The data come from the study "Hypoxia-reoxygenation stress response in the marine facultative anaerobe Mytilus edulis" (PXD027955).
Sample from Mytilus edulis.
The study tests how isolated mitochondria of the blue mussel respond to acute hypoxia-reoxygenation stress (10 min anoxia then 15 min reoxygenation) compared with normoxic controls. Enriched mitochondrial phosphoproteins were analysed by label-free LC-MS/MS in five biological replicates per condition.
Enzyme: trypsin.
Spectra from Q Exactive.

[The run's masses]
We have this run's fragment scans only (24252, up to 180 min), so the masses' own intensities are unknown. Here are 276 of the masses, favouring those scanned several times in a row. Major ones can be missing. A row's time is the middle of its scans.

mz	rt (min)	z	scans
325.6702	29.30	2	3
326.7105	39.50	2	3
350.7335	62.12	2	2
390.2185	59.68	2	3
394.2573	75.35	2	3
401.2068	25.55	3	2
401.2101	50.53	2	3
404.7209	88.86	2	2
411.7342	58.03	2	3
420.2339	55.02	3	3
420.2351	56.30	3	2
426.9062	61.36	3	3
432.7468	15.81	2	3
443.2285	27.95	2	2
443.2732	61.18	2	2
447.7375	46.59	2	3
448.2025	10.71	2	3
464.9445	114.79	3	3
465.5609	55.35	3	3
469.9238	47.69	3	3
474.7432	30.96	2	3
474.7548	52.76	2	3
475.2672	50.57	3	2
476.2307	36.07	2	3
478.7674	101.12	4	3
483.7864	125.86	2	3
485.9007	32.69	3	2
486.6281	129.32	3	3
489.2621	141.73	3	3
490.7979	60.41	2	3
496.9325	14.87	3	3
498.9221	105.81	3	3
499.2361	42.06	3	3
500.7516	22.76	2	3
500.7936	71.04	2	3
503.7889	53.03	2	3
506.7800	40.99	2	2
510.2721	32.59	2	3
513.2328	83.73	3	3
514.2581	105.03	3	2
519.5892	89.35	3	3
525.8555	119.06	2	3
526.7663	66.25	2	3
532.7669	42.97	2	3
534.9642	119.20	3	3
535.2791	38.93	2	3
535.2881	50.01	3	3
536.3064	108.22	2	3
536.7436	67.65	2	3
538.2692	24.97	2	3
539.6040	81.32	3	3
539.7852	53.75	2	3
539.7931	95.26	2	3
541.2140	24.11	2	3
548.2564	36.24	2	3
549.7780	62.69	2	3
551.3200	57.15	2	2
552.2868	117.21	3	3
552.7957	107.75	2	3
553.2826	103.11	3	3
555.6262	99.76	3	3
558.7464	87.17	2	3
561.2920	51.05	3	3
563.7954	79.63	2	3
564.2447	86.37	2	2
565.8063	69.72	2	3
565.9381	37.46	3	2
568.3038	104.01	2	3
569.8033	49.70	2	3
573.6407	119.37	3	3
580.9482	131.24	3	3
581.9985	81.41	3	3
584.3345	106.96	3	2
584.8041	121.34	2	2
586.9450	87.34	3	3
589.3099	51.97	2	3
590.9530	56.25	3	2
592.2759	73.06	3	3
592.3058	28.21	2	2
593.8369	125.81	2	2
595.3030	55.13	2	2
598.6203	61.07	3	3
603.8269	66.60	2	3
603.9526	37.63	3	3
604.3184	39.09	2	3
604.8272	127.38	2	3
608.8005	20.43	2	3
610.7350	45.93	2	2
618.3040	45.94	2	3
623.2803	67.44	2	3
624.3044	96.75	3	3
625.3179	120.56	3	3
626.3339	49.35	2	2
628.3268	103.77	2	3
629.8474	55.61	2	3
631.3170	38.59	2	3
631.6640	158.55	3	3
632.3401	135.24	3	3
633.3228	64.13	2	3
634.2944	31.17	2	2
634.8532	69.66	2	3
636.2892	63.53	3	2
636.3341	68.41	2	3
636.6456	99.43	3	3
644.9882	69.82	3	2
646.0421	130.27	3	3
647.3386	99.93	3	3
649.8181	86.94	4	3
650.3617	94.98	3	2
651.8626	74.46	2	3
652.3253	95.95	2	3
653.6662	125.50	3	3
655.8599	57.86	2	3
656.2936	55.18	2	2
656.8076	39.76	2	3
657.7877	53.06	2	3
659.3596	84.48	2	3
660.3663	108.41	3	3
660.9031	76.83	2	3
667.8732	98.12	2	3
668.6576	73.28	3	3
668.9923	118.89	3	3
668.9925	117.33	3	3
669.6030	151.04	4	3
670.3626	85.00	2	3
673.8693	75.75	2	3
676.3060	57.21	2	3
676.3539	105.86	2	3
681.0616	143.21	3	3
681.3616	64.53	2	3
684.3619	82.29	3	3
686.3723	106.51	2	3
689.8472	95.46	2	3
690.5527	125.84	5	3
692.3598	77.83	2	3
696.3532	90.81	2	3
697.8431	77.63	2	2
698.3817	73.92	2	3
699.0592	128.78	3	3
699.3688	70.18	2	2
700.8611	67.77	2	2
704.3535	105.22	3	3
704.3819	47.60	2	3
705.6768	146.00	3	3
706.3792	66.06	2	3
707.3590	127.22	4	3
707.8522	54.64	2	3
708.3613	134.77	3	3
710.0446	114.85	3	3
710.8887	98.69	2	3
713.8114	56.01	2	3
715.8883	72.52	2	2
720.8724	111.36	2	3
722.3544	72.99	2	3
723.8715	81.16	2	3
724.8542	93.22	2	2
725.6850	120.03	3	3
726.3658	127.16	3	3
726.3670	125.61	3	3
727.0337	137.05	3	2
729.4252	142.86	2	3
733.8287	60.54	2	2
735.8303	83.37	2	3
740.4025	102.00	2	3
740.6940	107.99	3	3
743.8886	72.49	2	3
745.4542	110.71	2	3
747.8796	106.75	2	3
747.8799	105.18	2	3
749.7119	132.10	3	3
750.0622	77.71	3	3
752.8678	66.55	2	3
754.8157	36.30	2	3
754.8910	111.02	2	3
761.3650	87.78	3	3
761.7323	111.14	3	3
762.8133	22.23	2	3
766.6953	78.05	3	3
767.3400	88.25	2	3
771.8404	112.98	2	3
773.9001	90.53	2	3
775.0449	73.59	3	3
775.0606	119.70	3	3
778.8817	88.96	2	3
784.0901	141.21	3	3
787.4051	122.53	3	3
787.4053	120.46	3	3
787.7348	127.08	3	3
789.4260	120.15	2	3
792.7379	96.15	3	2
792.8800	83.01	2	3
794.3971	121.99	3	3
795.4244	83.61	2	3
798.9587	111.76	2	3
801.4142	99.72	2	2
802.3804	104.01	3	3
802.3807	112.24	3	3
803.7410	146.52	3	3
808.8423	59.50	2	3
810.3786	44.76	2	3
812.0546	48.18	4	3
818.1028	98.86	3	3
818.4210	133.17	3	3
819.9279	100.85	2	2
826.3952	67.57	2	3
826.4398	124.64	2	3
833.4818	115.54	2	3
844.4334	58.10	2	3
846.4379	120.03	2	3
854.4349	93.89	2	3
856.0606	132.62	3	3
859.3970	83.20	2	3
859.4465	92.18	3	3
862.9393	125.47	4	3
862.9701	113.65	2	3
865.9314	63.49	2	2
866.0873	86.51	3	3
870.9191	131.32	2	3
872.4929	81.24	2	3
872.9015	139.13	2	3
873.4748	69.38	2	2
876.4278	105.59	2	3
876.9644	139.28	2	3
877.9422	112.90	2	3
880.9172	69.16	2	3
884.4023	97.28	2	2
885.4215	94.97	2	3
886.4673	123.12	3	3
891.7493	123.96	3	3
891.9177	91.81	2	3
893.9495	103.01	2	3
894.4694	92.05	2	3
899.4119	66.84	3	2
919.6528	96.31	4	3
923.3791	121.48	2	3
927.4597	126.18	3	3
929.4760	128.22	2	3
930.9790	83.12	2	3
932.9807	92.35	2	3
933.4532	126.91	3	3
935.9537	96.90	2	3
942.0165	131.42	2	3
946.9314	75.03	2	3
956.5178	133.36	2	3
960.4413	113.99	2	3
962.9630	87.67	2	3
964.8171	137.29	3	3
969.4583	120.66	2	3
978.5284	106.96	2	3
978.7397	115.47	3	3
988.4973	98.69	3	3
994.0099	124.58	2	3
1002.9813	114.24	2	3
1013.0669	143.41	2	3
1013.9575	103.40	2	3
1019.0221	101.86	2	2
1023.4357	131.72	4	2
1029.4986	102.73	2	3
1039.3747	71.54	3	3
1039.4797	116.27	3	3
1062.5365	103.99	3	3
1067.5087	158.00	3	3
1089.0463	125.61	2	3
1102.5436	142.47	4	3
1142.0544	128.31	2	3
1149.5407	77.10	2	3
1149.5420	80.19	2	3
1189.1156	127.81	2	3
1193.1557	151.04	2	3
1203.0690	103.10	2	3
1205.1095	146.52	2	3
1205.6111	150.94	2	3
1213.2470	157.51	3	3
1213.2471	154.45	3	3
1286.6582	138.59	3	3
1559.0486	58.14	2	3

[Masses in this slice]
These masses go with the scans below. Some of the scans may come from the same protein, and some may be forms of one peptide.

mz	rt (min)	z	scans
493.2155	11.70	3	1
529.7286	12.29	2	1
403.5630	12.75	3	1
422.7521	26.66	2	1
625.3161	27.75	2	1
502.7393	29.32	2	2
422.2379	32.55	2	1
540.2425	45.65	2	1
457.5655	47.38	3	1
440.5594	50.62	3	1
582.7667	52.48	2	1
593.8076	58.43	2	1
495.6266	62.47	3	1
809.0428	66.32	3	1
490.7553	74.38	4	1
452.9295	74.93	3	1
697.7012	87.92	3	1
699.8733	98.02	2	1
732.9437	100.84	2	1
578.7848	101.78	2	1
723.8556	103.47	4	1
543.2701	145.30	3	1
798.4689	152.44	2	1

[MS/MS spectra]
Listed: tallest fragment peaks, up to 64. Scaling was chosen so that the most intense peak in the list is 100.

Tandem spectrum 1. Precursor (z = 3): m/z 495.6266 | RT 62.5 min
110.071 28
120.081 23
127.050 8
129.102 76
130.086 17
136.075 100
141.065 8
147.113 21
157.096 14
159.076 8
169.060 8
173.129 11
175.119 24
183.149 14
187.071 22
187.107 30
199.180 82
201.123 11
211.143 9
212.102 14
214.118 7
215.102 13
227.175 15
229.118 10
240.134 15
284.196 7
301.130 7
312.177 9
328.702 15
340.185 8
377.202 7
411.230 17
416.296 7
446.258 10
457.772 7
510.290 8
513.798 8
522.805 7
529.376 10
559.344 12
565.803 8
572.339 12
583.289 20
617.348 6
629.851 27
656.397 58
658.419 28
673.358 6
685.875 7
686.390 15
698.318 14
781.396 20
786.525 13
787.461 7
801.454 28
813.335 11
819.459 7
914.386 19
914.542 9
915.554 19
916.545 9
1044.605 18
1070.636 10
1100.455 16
Peptide: LIDVEEKEILRK [0.99]
Protein: a variant or close relative of FLOT (MEDL_4428, A0A8S3Q062)
Interpreted peaks: y1-H2O 129.102, y1-NH3 130.086, y1 147.113, a2 199.180, b2 227.175, y3 416.296, y8-H2O++ 513.798, y8++ 522.805, y4 529.376, y9++ 572.339, y10++ 629.851, y5 658.419, y11++ 686.390, y6 786.525, y7 915.554, y8 1044.605
Probable second peptide in the scan: LLGVGETDDGDVHR, charge 3, m/z 494.91; its peaks: y1 175.119, b3 284.196, y2 312.177, y5 583.289, y6 698.318, y10 1100.455

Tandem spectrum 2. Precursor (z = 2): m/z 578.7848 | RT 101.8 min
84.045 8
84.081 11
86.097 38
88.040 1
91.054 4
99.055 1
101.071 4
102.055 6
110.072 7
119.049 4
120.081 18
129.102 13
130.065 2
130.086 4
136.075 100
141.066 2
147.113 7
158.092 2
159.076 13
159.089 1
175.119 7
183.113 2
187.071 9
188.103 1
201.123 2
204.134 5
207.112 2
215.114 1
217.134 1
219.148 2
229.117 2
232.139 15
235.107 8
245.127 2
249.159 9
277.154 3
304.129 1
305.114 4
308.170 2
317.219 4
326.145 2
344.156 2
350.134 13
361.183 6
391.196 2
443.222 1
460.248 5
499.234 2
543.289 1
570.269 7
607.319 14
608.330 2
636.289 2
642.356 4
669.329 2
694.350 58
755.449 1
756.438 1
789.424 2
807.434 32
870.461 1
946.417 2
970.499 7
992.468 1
Peptide: DAYLSFVEGR [0.99]
Protein: Mitochondrial inner membrane protease ATP23 (MEDL_23764, A0A8S3RN14)
Interpreted peaks: immonium E-H2O 84.045, immonium L/I 86.097, a1 88.040, immonium E 102.055, immonium F 120.081, immonium Y 136.075, y1-NH3 158.092, a2 159.076, y1 175.119, internal LS-H2O 183.113, b2 187.071, internal LS 201.123, internal AY-CO 207.112, y2-NH3 215.114, internal VE 229.117, y2 232.139, internal AY 235.107, internal YL-CO 249.159, internal YL 277.154, y3-NH3 344.156, b3 350.134, y3 361.183, y4-NH3 443.222, y4 460.248, parent-NH3++ 570.269, y5 607.319, y6 694.350, y7-H2O 789.424, y7 807.434, y8 970.499

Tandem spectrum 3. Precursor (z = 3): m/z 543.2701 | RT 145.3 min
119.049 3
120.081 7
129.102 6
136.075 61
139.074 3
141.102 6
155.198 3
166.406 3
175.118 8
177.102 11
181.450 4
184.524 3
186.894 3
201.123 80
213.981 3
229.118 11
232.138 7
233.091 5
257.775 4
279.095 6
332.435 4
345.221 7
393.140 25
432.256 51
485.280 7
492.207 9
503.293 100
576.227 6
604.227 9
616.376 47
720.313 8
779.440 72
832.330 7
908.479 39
Peptide: DIYDNVEYLASLGR [0.99]
Protein: a variant or close relative of FLOT (MEDL_4428, A0A8S3Q062)
Interpreted peaks: immonium Y 136.075, y1 175.118, a2 201.123, b2 229.118, y2 232.138, internal YD 279.095, y3 345.221, internal YDN 393.140, y4 432.256, y5-H2O 485.280, internal YDNV 492.207, y5 503.293, b5-NH3 604.227, y6 616.376, b6 720.313, y7 779.440, b7-NH3 832.330, y8 908.479

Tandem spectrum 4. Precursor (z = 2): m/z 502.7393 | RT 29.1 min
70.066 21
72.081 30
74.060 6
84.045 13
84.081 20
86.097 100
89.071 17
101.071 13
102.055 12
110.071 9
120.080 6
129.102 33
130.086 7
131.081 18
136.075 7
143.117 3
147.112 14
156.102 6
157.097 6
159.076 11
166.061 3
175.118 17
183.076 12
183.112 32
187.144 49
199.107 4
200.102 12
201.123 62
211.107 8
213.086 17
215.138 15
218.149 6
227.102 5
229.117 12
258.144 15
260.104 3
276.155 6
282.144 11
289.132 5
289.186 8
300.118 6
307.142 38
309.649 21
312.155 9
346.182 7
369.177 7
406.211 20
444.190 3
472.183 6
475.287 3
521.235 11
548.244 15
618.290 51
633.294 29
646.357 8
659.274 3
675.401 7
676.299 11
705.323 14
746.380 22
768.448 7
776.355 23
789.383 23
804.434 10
Peptide: EVASPDVC(cam)K [0.99]
Protein: FLOT (MEDL_4428, A0A8S3Q062)
Interpreted peaks: immonium P 70.066, immonium V 72.081, immonium E-H2O 84.045, immonium K-NH3 84.081, a1 102.055, y1-H2O 129.102, y1-NH3 130.086, y1 147.112, a2 201.123, b2-H2O 211.107, b2 229.117, internal VAS 258.144, b3-H2O 282.144, y2-H2O 289.132, internal SPD 300.118, y2 307.142, y5++ 309.649, internal PDV 312.155, b4-H2O 369.177, y3 406.211, internal PDVC(cam) 472.183, y4 521.235, y5 618.290, y6 705.323, y7 776.355

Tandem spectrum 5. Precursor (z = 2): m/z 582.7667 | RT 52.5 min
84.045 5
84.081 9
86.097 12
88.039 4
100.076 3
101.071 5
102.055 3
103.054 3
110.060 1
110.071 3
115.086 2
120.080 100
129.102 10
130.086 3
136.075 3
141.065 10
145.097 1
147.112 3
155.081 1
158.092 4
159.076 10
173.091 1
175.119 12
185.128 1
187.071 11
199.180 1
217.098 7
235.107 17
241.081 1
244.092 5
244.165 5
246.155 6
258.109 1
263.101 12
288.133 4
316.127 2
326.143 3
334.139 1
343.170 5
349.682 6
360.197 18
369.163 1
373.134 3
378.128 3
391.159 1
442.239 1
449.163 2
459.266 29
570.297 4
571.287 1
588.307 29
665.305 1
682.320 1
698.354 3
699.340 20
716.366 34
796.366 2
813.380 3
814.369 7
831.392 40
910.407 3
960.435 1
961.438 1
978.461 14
Peptide: ADFDQEVNAR [0.99]
Protein: FLOT (MEDL_4428, A0A8S3Q062)
Interpreted peaks: immonium E-H2O 84.045, immonium D 88.039, immonium Q 101.071, immonium E 102.055, immonium F 120.080, y1-NH3 158.092, a2 159.076, y1 175.119, b2 187.071, internal DF-CO 235.107, internal DQ 244.092, y2 246.155, internal QE 258.109, internal DF 263.101, b3-H2O 316.127, b3 334.139, y3-NH3 343.170, y6-H2O++ 349.682, y3 360.197, internal DQE 373.134, internal DFD 378.128, internal FDQ 391.159, y4-NH3 442.239, b4 449.163, y4 459.266, y5-H2O 570.297, y5-NH3 571.287, y5 588.307, y6-H2O 698.354, y6-NH3 699.340, y6 716.366, y7-H2O 813.380, y7-NH3 814.369, y7 831.392, y8-NH3 961.438, y8 978.461

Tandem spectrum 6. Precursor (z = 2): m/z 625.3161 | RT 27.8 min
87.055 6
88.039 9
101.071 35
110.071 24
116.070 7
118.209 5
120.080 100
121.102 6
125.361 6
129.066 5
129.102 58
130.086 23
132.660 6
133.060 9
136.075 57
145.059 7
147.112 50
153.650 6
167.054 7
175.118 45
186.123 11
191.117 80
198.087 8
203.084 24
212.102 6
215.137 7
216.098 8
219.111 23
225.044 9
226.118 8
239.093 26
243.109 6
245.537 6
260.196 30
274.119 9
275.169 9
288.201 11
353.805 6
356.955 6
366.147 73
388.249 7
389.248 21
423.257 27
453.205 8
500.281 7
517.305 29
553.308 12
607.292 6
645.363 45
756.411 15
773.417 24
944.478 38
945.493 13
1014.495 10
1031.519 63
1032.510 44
Peptide: AFSGNQQQTIR [0.99]
Protein: Metalloendopeptidase (MEDL_32737, A0A8S3SKJ4)
Interpreted peaks: immonium N 87.055, immonium Q 101.071, immonium F 120.080, internal SG 145.059, y1 175.118, a2 191.117, internal TI 215.137, b2 219.111, internal NQ 243.109, y2 288.201, y3 389.248, y4-NH3 500.281, y4 517.305, y5 645.363, y6 773.417, y8 944.478, y9-NH3 1014.495, y9 1031.519

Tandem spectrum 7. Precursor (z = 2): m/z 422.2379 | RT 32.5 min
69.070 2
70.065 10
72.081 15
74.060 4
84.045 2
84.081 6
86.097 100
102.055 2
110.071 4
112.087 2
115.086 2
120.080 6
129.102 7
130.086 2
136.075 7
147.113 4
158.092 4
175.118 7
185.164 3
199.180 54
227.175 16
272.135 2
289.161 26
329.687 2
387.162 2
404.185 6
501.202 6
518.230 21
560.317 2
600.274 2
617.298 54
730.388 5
Peptide: LIVNDGGR [0.99]
Protein: Uncharacterized protein (MEDL_18151, A0A8S3R3D8)
Interpreted peaks: immonium V 72.081, immonium L/I 86.097, immonium R-NH3 112.087, y1-NH3 158.092, y1 175.118, a2 199.180, b2 227.175, y3-NH3 272.135, y3 289.161, y4-NH3 387.162, y4 404.185, y5-NH3 501.202, y5 518.230, y6-NH3 600.274, y6 617.298, y7 730.388

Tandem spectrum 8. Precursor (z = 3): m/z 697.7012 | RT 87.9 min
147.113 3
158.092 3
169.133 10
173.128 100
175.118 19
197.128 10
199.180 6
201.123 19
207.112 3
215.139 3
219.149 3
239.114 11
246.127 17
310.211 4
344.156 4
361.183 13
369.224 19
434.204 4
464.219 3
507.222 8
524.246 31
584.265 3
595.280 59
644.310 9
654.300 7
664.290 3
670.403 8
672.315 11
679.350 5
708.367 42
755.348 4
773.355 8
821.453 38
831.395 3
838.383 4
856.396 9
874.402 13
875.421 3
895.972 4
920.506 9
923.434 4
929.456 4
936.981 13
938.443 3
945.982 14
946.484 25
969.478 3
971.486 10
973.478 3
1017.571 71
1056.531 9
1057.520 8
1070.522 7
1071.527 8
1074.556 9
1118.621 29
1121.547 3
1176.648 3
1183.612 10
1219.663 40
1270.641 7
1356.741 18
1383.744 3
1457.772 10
Peptide: SITGFQTHTTPVLLAYGER [0.99]
Protein: 26S proteasome non-ATPase regulatory subunit 2 (MEDL_37370, A0A8S3T0I4)
Interpreted peaks: y1-NH3 158.092, internal PV-CO 169.133, a2 173.128, y1 175.118, internal PV 197.128, b2 201.123, internal IT 215.139, internal TH 239.114, internal PVL 310.211, y3-NH3 344.156, y3 361.183, internal TGFQ 434.204, y4-NH3 507.222, y4 524.246, y5 595.280, y6 708.367, y7 821.453, y8 920.506, y17-H2O++ 936.981, y17++ 945.982, y17++ M+1 946.484, b9 973.478, y9 1017.571, y10 1118.621, y11 1219.663, b12 1270.641, y12 1356.741, b13 1383.744, y13 1457.772

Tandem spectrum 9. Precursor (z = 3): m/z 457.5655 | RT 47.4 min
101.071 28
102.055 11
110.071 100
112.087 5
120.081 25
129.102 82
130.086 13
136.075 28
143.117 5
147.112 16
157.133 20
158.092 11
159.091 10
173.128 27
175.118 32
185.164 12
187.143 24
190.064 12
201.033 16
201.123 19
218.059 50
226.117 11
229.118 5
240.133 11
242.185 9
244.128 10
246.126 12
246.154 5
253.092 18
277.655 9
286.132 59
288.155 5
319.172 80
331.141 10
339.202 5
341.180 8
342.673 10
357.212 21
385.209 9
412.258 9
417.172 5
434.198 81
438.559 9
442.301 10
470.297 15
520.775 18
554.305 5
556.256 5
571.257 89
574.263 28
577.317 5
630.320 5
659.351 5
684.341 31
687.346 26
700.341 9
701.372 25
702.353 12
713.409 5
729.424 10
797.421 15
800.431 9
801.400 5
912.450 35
Peptide: GC(cam)IKDIIHDSGR [0.99]
Protein: Large ribosomal subunit protein uL2 (MEDL_49467, A0A8S3TTY1)
Interpreted peaks: immonium H 110.071, immonium R-NH3 112.087, y1-NH3 158.092, y1 175.118, a2 190.064, internal DI-CO 201.123, b2 218.059, internal DI 229.118, internal IK 242.185, internal KD 244.128, internal HD 253.092, y5++ 286.132, y3 319.172, b3 331.141, y6++ 342.673, internal IKD 357.212, y4-NH3 417.172, y4 434.198, y11+++ 438.559, internal IKDI 470.297, y9++ 520.775, b5-H2O 556.256, y5 571.257, b5 574.263, y10++ 577.317, a6 659.351, y6 684.341, b6 687.346, y7 797.421, b7 800.431, y8 912.450

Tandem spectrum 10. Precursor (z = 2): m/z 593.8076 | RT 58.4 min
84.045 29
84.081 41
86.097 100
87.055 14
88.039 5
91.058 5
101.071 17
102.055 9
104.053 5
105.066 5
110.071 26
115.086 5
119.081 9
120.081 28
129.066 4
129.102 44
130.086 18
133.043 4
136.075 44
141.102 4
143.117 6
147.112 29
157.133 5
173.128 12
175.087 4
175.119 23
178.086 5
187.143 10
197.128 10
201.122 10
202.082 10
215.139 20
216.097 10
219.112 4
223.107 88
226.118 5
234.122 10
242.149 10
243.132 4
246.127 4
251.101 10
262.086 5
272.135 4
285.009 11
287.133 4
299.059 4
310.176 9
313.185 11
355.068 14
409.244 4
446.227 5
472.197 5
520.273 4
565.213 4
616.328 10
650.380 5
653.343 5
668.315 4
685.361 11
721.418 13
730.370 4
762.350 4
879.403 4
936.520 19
Peptide: SYSQALQVYK [0.99]
Protein: TRAPPC8 (MEDL_2856, A0A8S3PUG0)
Interpreted peaks: immonium Q-NH3 84.045, immonium K-NH3 84.081, immonium L/I 86.097, immonium Q 101.071, y1-H2O 129.102, y1-NH3 130.086, immonium Y 136.075, y1 147.112, a2 223.107, b2 251.101, internal SQA 287.133, y2 310.176, internal QAL 313.185, y3 409.244, y4-NH3 520.273, y5 650.380, y6 721.418, y8 936.520

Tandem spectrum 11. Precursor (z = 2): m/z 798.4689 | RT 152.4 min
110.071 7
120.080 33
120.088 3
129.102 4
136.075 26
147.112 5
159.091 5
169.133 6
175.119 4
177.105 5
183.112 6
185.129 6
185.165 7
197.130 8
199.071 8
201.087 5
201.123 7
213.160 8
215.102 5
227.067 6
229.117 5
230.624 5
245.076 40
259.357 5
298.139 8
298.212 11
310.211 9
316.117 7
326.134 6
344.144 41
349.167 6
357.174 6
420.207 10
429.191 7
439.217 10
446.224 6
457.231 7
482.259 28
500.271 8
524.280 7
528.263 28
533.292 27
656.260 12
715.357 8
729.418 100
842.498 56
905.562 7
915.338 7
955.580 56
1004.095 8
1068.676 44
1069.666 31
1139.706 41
Peptide: EDVLAIILPVLGDTK [0.99]
Protein: 26S proteasome non-ATPase regulatory subunit 2 (MEDL_37370, A0A8S3T0I4)
Interpreted peaks: y1-H2O 129.102, y1 147.112, internal PV-CO 169.133, internal LA 185.129, internal VL-CO 185.165, internal PV 197.130, internal VL 213.160, internal DV 215.102, b2-H2O 227.067, b2 245.076, internal LAI 298.212, internal LPV 310.211, b3-H2O 326.134, b3 344.144, y4 420.207, b4-H2O 439.217, b4 457.231, internal PVLGD 482.259, a5 500.271, b5 528.263, y5 533.292, y7 729.418, y8 842.498, y9 955.580, y10 1068.676, y11 1139.706

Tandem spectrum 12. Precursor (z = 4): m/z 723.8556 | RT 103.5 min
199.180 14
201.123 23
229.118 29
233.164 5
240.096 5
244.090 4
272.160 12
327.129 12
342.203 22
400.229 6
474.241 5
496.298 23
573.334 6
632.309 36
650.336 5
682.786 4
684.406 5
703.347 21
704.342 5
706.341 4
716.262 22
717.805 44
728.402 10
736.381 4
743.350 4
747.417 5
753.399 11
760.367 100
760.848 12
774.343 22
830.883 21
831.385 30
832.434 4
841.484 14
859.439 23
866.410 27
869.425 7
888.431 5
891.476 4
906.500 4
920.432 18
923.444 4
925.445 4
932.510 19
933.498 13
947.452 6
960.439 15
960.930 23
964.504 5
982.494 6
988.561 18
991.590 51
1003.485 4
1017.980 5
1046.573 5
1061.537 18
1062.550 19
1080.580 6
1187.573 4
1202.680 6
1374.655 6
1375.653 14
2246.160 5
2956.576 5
Peptide: FSHDNDPEVAHNAILAMGLVGAGTNNAR as its M+1 isotope [0.90]
Protein: 26S proteasome non-ATPase regulatory subunit 2 (MEDL_37370, A0A8S3T0I4)
Interpreted peaks: internal NDP 327.129, y4 474.241, y6 632.309, y7 703.347, b6 716.262, b13++ 717.805, y8-NH3 743.350, y8 760.367, b14++ 774.343, b15++ 830.883, b15++ M+1 831.385, y9 859.439, b16++ 866.410, b18++ 960.439

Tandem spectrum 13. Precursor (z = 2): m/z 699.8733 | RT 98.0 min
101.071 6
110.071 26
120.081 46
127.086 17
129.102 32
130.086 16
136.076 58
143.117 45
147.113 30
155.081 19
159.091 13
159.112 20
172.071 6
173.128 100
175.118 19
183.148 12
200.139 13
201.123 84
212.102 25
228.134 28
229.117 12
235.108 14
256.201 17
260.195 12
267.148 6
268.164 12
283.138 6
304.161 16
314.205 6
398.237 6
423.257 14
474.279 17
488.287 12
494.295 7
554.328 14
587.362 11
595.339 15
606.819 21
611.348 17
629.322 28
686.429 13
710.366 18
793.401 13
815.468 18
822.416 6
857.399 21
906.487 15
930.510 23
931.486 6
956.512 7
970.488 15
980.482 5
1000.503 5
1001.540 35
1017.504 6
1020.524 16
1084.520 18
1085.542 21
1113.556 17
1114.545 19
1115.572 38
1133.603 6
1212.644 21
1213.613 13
Peptide: SVPNADEVIWIR [0.99]
Protein: Ig-like domain-containing protein (MEDL_64458, A0A8S3VGZ3)
Interpreted peaks: immonium W 159.091, a2 159.112, y1 175.118, internal PNA 283.138, y3 474.279, y4 587.362, y10++ 606.819, y5 686.429, y6 815.468, y7 930.510, y8 1001.540, y9 1115.572, y10 1212.644

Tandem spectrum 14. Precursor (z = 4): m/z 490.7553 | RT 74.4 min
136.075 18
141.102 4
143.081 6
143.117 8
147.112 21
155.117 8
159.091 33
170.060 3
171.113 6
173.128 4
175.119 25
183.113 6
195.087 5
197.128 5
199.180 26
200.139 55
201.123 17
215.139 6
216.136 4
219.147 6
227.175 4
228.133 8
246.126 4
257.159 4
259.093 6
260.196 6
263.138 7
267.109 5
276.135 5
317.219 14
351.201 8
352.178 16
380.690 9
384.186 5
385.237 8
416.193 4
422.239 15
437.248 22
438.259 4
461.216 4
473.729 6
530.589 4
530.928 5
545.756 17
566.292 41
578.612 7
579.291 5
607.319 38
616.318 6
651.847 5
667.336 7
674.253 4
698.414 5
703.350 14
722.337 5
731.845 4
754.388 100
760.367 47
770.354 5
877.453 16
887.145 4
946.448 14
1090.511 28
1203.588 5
Peptide: ILGSKEEIGSWGHEYVR [0.99]
Protein: 26S proteasome non-ATPase regulatory subunit 2 (MEDL_37370, A0A8S3T0I4)
Interpreted peaks: immonium Y 136.075, internal LG-CO 143.117, immonium W 159.091, internal LG 171.113, y1 175.119, internal GH 195.087, a2 199.180, b2 227.175, y2-NH3 257.159, internal EE 259.093, internal YV 263.138, internal HE 267.109, y5++ 352.178, y6++ 380.690, y3 437.248, y7++ 473.729, y13+++ 530.589, y13+++ M+1 530.928, y9++ 545.756, y4 566.292, y15+++ 578.612, y5 703.350, y12-H2O++ 722.337, y6 760.367, y7 946.448, y9 1090.511, y10 1203.588

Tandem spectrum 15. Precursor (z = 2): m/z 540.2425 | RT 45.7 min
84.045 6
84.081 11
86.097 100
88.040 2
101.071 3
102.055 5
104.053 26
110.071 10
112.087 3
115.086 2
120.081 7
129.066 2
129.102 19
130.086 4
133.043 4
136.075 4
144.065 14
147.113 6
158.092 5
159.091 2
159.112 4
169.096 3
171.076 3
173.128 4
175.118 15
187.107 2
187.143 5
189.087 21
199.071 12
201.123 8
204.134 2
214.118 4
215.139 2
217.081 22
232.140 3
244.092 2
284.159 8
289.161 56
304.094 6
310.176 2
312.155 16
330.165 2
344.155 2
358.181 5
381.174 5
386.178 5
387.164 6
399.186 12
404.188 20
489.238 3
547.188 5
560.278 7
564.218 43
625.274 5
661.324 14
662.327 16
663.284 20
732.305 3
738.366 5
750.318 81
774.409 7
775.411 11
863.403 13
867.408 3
Peptide: DTISVC(cam)N(deam)GGR [0.99]
Protein: Uncharacterized protein (MEDL_18151, A0A8S3R3D8)
Interpreted peaks: immonium L/I 86.097, a1 88.040, immonium R-NH3 112.087, immonium C(cam) 133.043, y1-NH3 158.092, internal SV-CO 159.112, internal SV-H2O 169.096, internal IS-CO 173.128, y1 175.118, internal SV 187.107, internal TI-CO 187.143, a2 189.087, b2-H2O 199.071, internal IS 201.123, internal TI 215.139, b2 217.081, y2 232.140, y3 289.161, b3-H2O 312.155, b3 330.165, y4-H2O 386.178, y4-NH3 387.164, b4-H2O 399.186, y4 404.188, y5-NH3 547.188, y5 564.218, y6 663.284, y7-H2O 732.305, y7 750.318, y8 863.403

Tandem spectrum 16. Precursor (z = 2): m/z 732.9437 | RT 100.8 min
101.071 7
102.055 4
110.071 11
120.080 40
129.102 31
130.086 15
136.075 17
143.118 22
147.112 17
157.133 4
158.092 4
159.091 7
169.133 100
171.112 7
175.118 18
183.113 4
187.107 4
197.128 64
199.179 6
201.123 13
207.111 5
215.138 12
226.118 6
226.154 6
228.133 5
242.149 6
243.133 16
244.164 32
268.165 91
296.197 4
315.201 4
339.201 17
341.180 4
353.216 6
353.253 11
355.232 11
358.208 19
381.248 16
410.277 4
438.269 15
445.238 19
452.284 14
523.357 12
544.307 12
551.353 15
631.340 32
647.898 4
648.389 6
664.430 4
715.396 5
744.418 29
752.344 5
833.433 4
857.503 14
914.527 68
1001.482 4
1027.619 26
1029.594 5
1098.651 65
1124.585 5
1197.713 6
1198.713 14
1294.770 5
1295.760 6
Peptide: AVPVALGLISVSNPK [0.99]
Protein: 26S proteasome non-ATPase regulatory subunit 2 (MEDL_37370, A0A8S3T0I4)
Interpreted peaks: y1-H2O 129.102, y1-NH3 130.086, a2 143.118, y1 147.112, internal VP-CO 169.133, b2 171.112, internal IS-H2O 183.113, internal SV 187.107, internal VP 197.128, internal IS 201.123, y2-H2O 226.154, internal ALG 242.149, y2 244.164, b3 268.165, internal VPV 296.197, y3-NH3 341.180, internal ALGL 355.232, y3 358.208, internal PVAL 381.248, a5 410.277, b5 438.269, y4 445.238, a6 523.357, y5 544.307, b6 551.353, y6 631.340, y7 744.418, y8 857.503, y9 914.527, y10 1027.619, y11 1098.651, y12 1197.713, y13 1294.770

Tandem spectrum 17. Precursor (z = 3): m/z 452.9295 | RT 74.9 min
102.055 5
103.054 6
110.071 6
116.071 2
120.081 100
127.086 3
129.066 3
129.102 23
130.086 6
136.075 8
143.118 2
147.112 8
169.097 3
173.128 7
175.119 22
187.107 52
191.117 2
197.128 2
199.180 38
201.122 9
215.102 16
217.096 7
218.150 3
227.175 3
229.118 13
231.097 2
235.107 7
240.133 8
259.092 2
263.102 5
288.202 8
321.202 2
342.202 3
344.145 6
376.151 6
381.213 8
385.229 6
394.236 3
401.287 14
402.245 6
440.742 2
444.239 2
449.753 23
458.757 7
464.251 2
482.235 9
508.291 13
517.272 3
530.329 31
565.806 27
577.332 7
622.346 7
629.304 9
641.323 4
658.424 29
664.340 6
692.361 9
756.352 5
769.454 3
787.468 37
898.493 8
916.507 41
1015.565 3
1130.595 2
Compared with scan 1, the neutral mass is about 128.09 Da lighter. Shared peaks include that scan's b2. Shifted by that mass: scan 1's y3 to 288.202 (y2 here), y4 to 401.287 (y3 here), y5 to 530.329 (y4 here), y6 to 658.424 (y5 here), y7 to 787.468 (y6 here).
Peptide: LIDVEEKEILR [0.99]
Protein: FLOT (MEDL_4428, A0A8S3Q062)
Interpreted peaks: immonium E 102.055, y1 175.119, internal DV-CO 187.107, a2 199.180, internal ID-CO 201.122, internal DV 215.102, b2 227.175, internal ID 229.118, internal EE-CO 231.097, internal EE 259.092, y2 288.202, y5-NH3++ 321.202, b3 342.202, internal DVE 344.145, y6-H2O++ 385.229, y6++ 394.236, y3 401.287, y7-H2O++ 449.753, y7++ 458.757, y8++ 508.291, y4 530.329, y9++ 565.806, y10++ 622.346, y5 658.424, y6-H2O 769.454, y6 787.468, y7-H2O 898.493, y7 916.507, y9 1130.595

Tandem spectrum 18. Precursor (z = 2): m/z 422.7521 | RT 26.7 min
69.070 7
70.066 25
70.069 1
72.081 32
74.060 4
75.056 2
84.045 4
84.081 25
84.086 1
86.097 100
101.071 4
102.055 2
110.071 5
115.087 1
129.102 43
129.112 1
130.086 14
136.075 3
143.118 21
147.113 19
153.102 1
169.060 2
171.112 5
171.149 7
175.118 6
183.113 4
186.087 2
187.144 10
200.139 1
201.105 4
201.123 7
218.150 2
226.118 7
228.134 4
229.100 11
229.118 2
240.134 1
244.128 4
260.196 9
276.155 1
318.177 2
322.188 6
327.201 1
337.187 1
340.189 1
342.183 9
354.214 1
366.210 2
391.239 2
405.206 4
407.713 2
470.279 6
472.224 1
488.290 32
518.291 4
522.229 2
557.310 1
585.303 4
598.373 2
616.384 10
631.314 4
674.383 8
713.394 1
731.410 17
Peptide: IDKPMLK [0.95]
Protein: Large ribosomal subunit protein uL2 (MEDL_49467, A0A8S3TTY1)
Interpreted peaks: immonium P 70.066, immonium K-NH3 84.081, immonium L/I 86.097, y1-H2O 129.102, y1-NH3 130.086, y1 147.113, internal PM-CO 201.105, a2 201.123, internal PM 229.100, b2 229.118, internal DK 244.128, y2 260.196, b3-NH3 340.189, internal PML 342.183, y6++ 366.210, y3 391.239, y4-H2O 470.279, internal DKPM 472.224, y4 488.290, a5 557.310, b5 585.303, y5 616.384, y6-H2O 713.394, y6 731.410

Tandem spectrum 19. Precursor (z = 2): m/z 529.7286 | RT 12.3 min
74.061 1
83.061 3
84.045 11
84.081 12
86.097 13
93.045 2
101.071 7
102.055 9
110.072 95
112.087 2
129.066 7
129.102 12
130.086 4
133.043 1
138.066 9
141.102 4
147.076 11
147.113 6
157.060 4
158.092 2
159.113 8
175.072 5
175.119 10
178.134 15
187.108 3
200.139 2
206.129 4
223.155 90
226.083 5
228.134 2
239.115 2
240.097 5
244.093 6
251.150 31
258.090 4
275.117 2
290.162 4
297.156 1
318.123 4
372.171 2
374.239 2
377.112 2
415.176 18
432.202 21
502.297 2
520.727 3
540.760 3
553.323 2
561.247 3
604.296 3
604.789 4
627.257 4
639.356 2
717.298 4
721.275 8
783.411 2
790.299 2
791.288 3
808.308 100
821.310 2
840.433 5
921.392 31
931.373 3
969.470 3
Peptide: HISC(cam)EPC(cam)R [0.99]
Protein: Mitochondrial inner membrane protease ATP23 (MEDL_23764, A0A8S3RN14)
Interpreted peaks: immonium E-H2O 84.045, immonium L/I 86.097, immonium E 102.055, immonium H 110.072, immonium R-NH3 112.087, immonium C(cam) 133.043, y1-NH3 158.092, y1 175.119, a2 223.155, b2 251.150, internal PC(cam) 258.090, y2-NH3 318.123, internal SC(cam)E 377.112, y3-NH3 415.176, y3 432.202, parent-H2O++ 520.727, y4 561.247, b5 627.257, y5 721.275, y6-H2O 790.299, y6-NH3 791.288, y6 808.308, y7 921.392

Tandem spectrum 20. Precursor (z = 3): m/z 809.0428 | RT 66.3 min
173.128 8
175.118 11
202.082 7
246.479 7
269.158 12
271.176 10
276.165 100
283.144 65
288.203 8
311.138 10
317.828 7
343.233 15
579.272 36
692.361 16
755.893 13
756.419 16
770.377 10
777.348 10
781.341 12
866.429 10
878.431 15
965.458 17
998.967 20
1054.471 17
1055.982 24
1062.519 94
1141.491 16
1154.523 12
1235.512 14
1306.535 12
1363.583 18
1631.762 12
Peptide: unknown

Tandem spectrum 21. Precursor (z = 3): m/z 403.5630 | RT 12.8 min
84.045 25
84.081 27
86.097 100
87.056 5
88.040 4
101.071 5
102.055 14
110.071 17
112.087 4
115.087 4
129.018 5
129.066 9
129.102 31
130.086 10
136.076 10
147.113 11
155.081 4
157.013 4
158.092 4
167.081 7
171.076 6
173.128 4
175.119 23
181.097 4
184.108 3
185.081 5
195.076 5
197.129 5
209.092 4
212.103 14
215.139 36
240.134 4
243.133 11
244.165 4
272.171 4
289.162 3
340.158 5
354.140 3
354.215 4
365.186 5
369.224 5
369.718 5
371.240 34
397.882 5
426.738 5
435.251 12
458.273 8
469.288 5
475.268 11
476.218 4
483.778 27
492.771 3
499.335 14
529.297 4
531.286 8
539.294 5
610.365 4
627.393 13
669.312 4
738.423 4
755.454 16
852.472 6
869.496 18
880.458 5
Peptide: IEPNQQKPVR [0.99]
Protein: TRAPPC8 (MEDL_2856, A0A8S3PUG0)
Interpreted peaks: immonium E-H2O 84.045, immonium K-NH3 84.081, immonium L/I 86.097, immonium N 87.056, immonium Q 101.071, immonium E 102.055, immonium R-NH3 112.087, y1-NH3 158.092, y1 175.119, internal PN-CO 184.108, internal PV 197.129, internal PN 212.103, a2 215.139, b2 243.133, y3-NH3 354.215, y6-NH3++ 369.718, y3 371.240, y7-NH3++ 426.738, y7++ 435.251, y8-NH3++ 475.268, y8++ 483.778, y4 499.335, y9-H2O++ 539.294, y5-NH3 610.365, y5 627.393, y6-NH3 738.423, y6 755.454, y7-NH3 852.472, y7 869.496

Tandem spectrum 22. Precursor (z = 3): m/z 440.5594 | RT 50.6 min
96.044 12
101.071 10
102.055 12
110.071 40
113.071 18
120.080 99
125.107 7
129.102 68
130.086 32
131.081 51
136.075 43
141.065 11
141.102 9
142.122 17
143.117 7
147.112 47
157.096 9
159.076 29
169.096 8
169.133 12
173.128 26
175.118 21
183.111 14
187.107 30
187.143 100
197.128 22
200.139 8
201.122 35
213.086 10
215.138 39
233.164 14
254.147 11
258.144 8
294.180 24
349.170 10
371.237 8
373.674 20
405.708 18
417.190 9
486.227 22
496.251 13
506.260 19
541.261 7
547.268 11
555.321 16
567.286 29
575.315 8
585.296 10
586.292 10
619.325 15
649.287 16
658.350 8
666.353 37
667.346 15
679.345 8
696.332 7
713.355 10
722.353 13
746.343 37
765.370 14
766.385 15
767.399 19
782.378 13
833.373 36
Peptide: GTLTLSPYHSDK as its M+1 isotope [0.99]
Protein: 26S proteasome non-ATPase regulatory subunit 2 (MEDL_37370, A0A8S3T0I4)
Interpreted peaks: immonium H 110.071, y1-H2O 129.102, y1-NH3 130.086, a2 131.081, immonium Y 136.075, b2-H2O 141.065, y1 147.112, b2 159.076, b3-H2O 254.147, y3 349.170, y6++ 373.674, y7++ 417.190, y4 486.227, y5 649.287, y6 746.343, y7 833.373

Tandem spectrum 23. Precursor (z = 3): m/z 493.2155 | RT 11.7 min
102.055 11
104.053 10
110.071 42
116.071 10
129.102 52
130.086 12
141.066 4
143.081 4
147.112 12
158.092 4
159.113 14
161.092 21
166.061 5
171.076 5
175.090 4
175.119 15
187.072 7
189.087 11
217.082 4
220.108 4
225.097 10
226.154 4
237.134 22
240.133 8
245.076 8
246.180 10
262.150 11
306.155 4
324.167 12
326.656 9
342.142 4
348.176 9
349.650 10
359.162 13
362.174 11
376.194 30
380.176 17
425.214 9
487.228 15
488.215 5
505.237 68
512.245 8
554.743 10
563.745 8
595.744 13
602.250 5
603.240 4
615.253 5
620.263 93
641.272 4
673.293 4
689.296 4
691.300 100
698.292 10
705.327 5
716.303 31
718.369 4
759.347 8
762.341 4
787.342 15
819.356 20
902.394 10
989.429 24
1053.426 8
Peptide: TSVHSM(ox)GAADENSR [0.99]
Protein: Uncharacterized protein (MEDL_36037, A0A8S3SQ16)
Interpreted peaks: immonium E 102.055, immonium M 104.053, immonium H 110.071, internal AA 143.081, y1-NH3 158.092, a2 161.092, b2-H2O 171.076, y1 175.119, internal AD 187.072, b2 189.087, internal DE-CO 217.082, internal HS 225.097, internal VH 237.134, internal DE 245.076, y2 262.150, internal SVH-H2O 306.155, internal SVH 324.167, b7-H2O++ 349.650, y3 376.194, b4 425.214, y4-H2O 487.228, y4 505.237, b5 512.245, y11-CH4SO++ 563.745, y11++ 595.744, y5-H2O 602.250, y5-NH3 603.240, y5 620.263, b6-H2O 641.272, y6-H2O 673.293, y6 691.300, b7-H2O 698.292, b7 716.303, a8 759.347, y7 762.341, b8 787.342, y8 819.356, y9-CH4SO 902.394, y10-CH4SO 989.429, y10 1053.426

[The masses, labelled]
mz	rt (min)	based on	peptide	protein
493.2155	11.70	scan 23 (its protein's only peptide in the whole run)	TSVHSM(ox)GAADENSR	Uncharacterized protein (A0A8S3SQ16) (rests on one peptide)
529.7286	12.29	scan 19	HISC(cam)EPC(cam)R	Mitochondrial inner membrane protease ATP23 (A0A8S3RN14)
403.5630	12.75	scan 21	IEPNQQKPVR	TRAPPC8 (A0A8S3PUG0)
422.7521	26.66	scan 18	IDKPMLK	Large ribosomal subunit protein uL2 (A0A8S3TTY1)
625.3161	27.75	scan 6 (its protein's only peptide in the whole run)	AFSGNQQQTIR	Metalloendopeptidase (A0A8S3SKJ4) (rests on one peptide)
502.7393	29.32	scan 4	EVASPDVC(cam)K	FLOT (A0A8S3Q062)
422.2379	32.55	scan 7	LIVNDGGR	Uncharacterized protein (A0A8S3R3D8)
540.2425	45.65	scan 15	DTISVC(cam)N(deam)GGR	Uncharacterized protein (A0A8S3R3D8)
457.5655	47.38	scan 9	GC(cam)IKDIIHDSGR	Large ribosomal subunit protein uL2 (A0A8S3TTY1)
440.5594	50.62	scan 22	GTLTLSPYHSDK as its M+1 isotope	26S proteasome non-ATPase regulatory subunit 2 (A0A8S3T0I4)
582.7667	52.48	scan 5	ADFDQEVNAR	FLOT (A0A8S3Q062)
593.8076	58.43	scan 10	SYSQALQVYK	TRAPPC8 (A0A8S3PUG0)
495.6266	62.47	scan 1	LIDVEEKEILRK	a variant or close relative of FLOT (A0A8S3Q062)
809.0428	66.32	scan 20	unknown	-
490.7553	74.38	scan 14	ILGSKEEIGSWGHEYVR	26S proteasome non-ATPase regulatory subunit 2 (A0A8S3T0I4)
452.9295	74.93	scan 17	LIDVEEKEILR	FLOT (A0A8S3Q062)
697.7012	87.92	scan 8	SITGFQTHTTPVLLAYGER	26S proteasome non-ATPase regulatory subunit 2 (A0A8S3T0I4)
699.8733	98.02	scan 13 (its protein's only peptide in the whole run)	SVPNADEVIWIR	Ig-like domain-containing protein (A0A8S3VGZ3) (rests on one peptide)
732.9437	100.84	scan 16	AVPVALGLISVSNPK	26S proteasome non-ATPase regulatory subunit 2 (A0A8S3T0I4)
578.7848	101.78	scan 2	DAYLSFVEGR	Mitochondrial inner membrane protease ATP23 (A0A8S3RN14)
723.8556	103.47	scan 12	FSHDNDPEVAHNAILAMGLVGAGTNNAR as its M+1 isotope	26S proteasome non-ATPase regulatory subunit 2 (A0A8S3T0I4)
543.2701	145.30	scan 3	DIYDNVEYLASLGR	a variant or close relative of FLOT (A0A8S3Q062)
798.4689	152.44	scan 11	EDVLAIILPVLGDTK	26S proteasome non-ATPase regulatory subunit 2 (A0A8S3T0I4)

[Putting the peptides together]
- Scans 1, 3, 4, 5 and 17: 5 peptides of FLOT (MEDL_4428, A0A8S3Q062) or of its close relatives.
- Scans 2 and 19: 2 peptides of Mitochondrial inner membrane protease ATP23 (MEDL_23764, A0A8S3RN14). These scans cover residues 107-114 and 252-261 of its 270 residues.
- Scans 7 and 15: 2 peptides of Uncharacterized protein (MEDL_18151, A0A8S3R3D8). These scans cover residues 72-79 and 142-151 of its 199 residues.
- Scans 8, 11, 12, 14, 16 and 22: 6 peptides of 26S proteasome non-ATPase regulatory subunit 2 (MEDL_37370, A0A8S3T0I4). These scans cover residues 128-144, 479-493, 698-712, 722-749, 783-794 and 870-888 of its 917 residues.
- Scans 9 and 18: 2 peptides of Large ribosomal subunit protein uL2 (MEDL_49467, A0A8S3TTY1). These scans cover residues 68-79 and 200-206 of its 285 residues.
- Scans 10 and 21: 2 peptides of TRAPPC8 (MEDL_2856, A0A8S3PUG0). These scans cover residues 641-650 and 1412-1421 of its 1463 residues.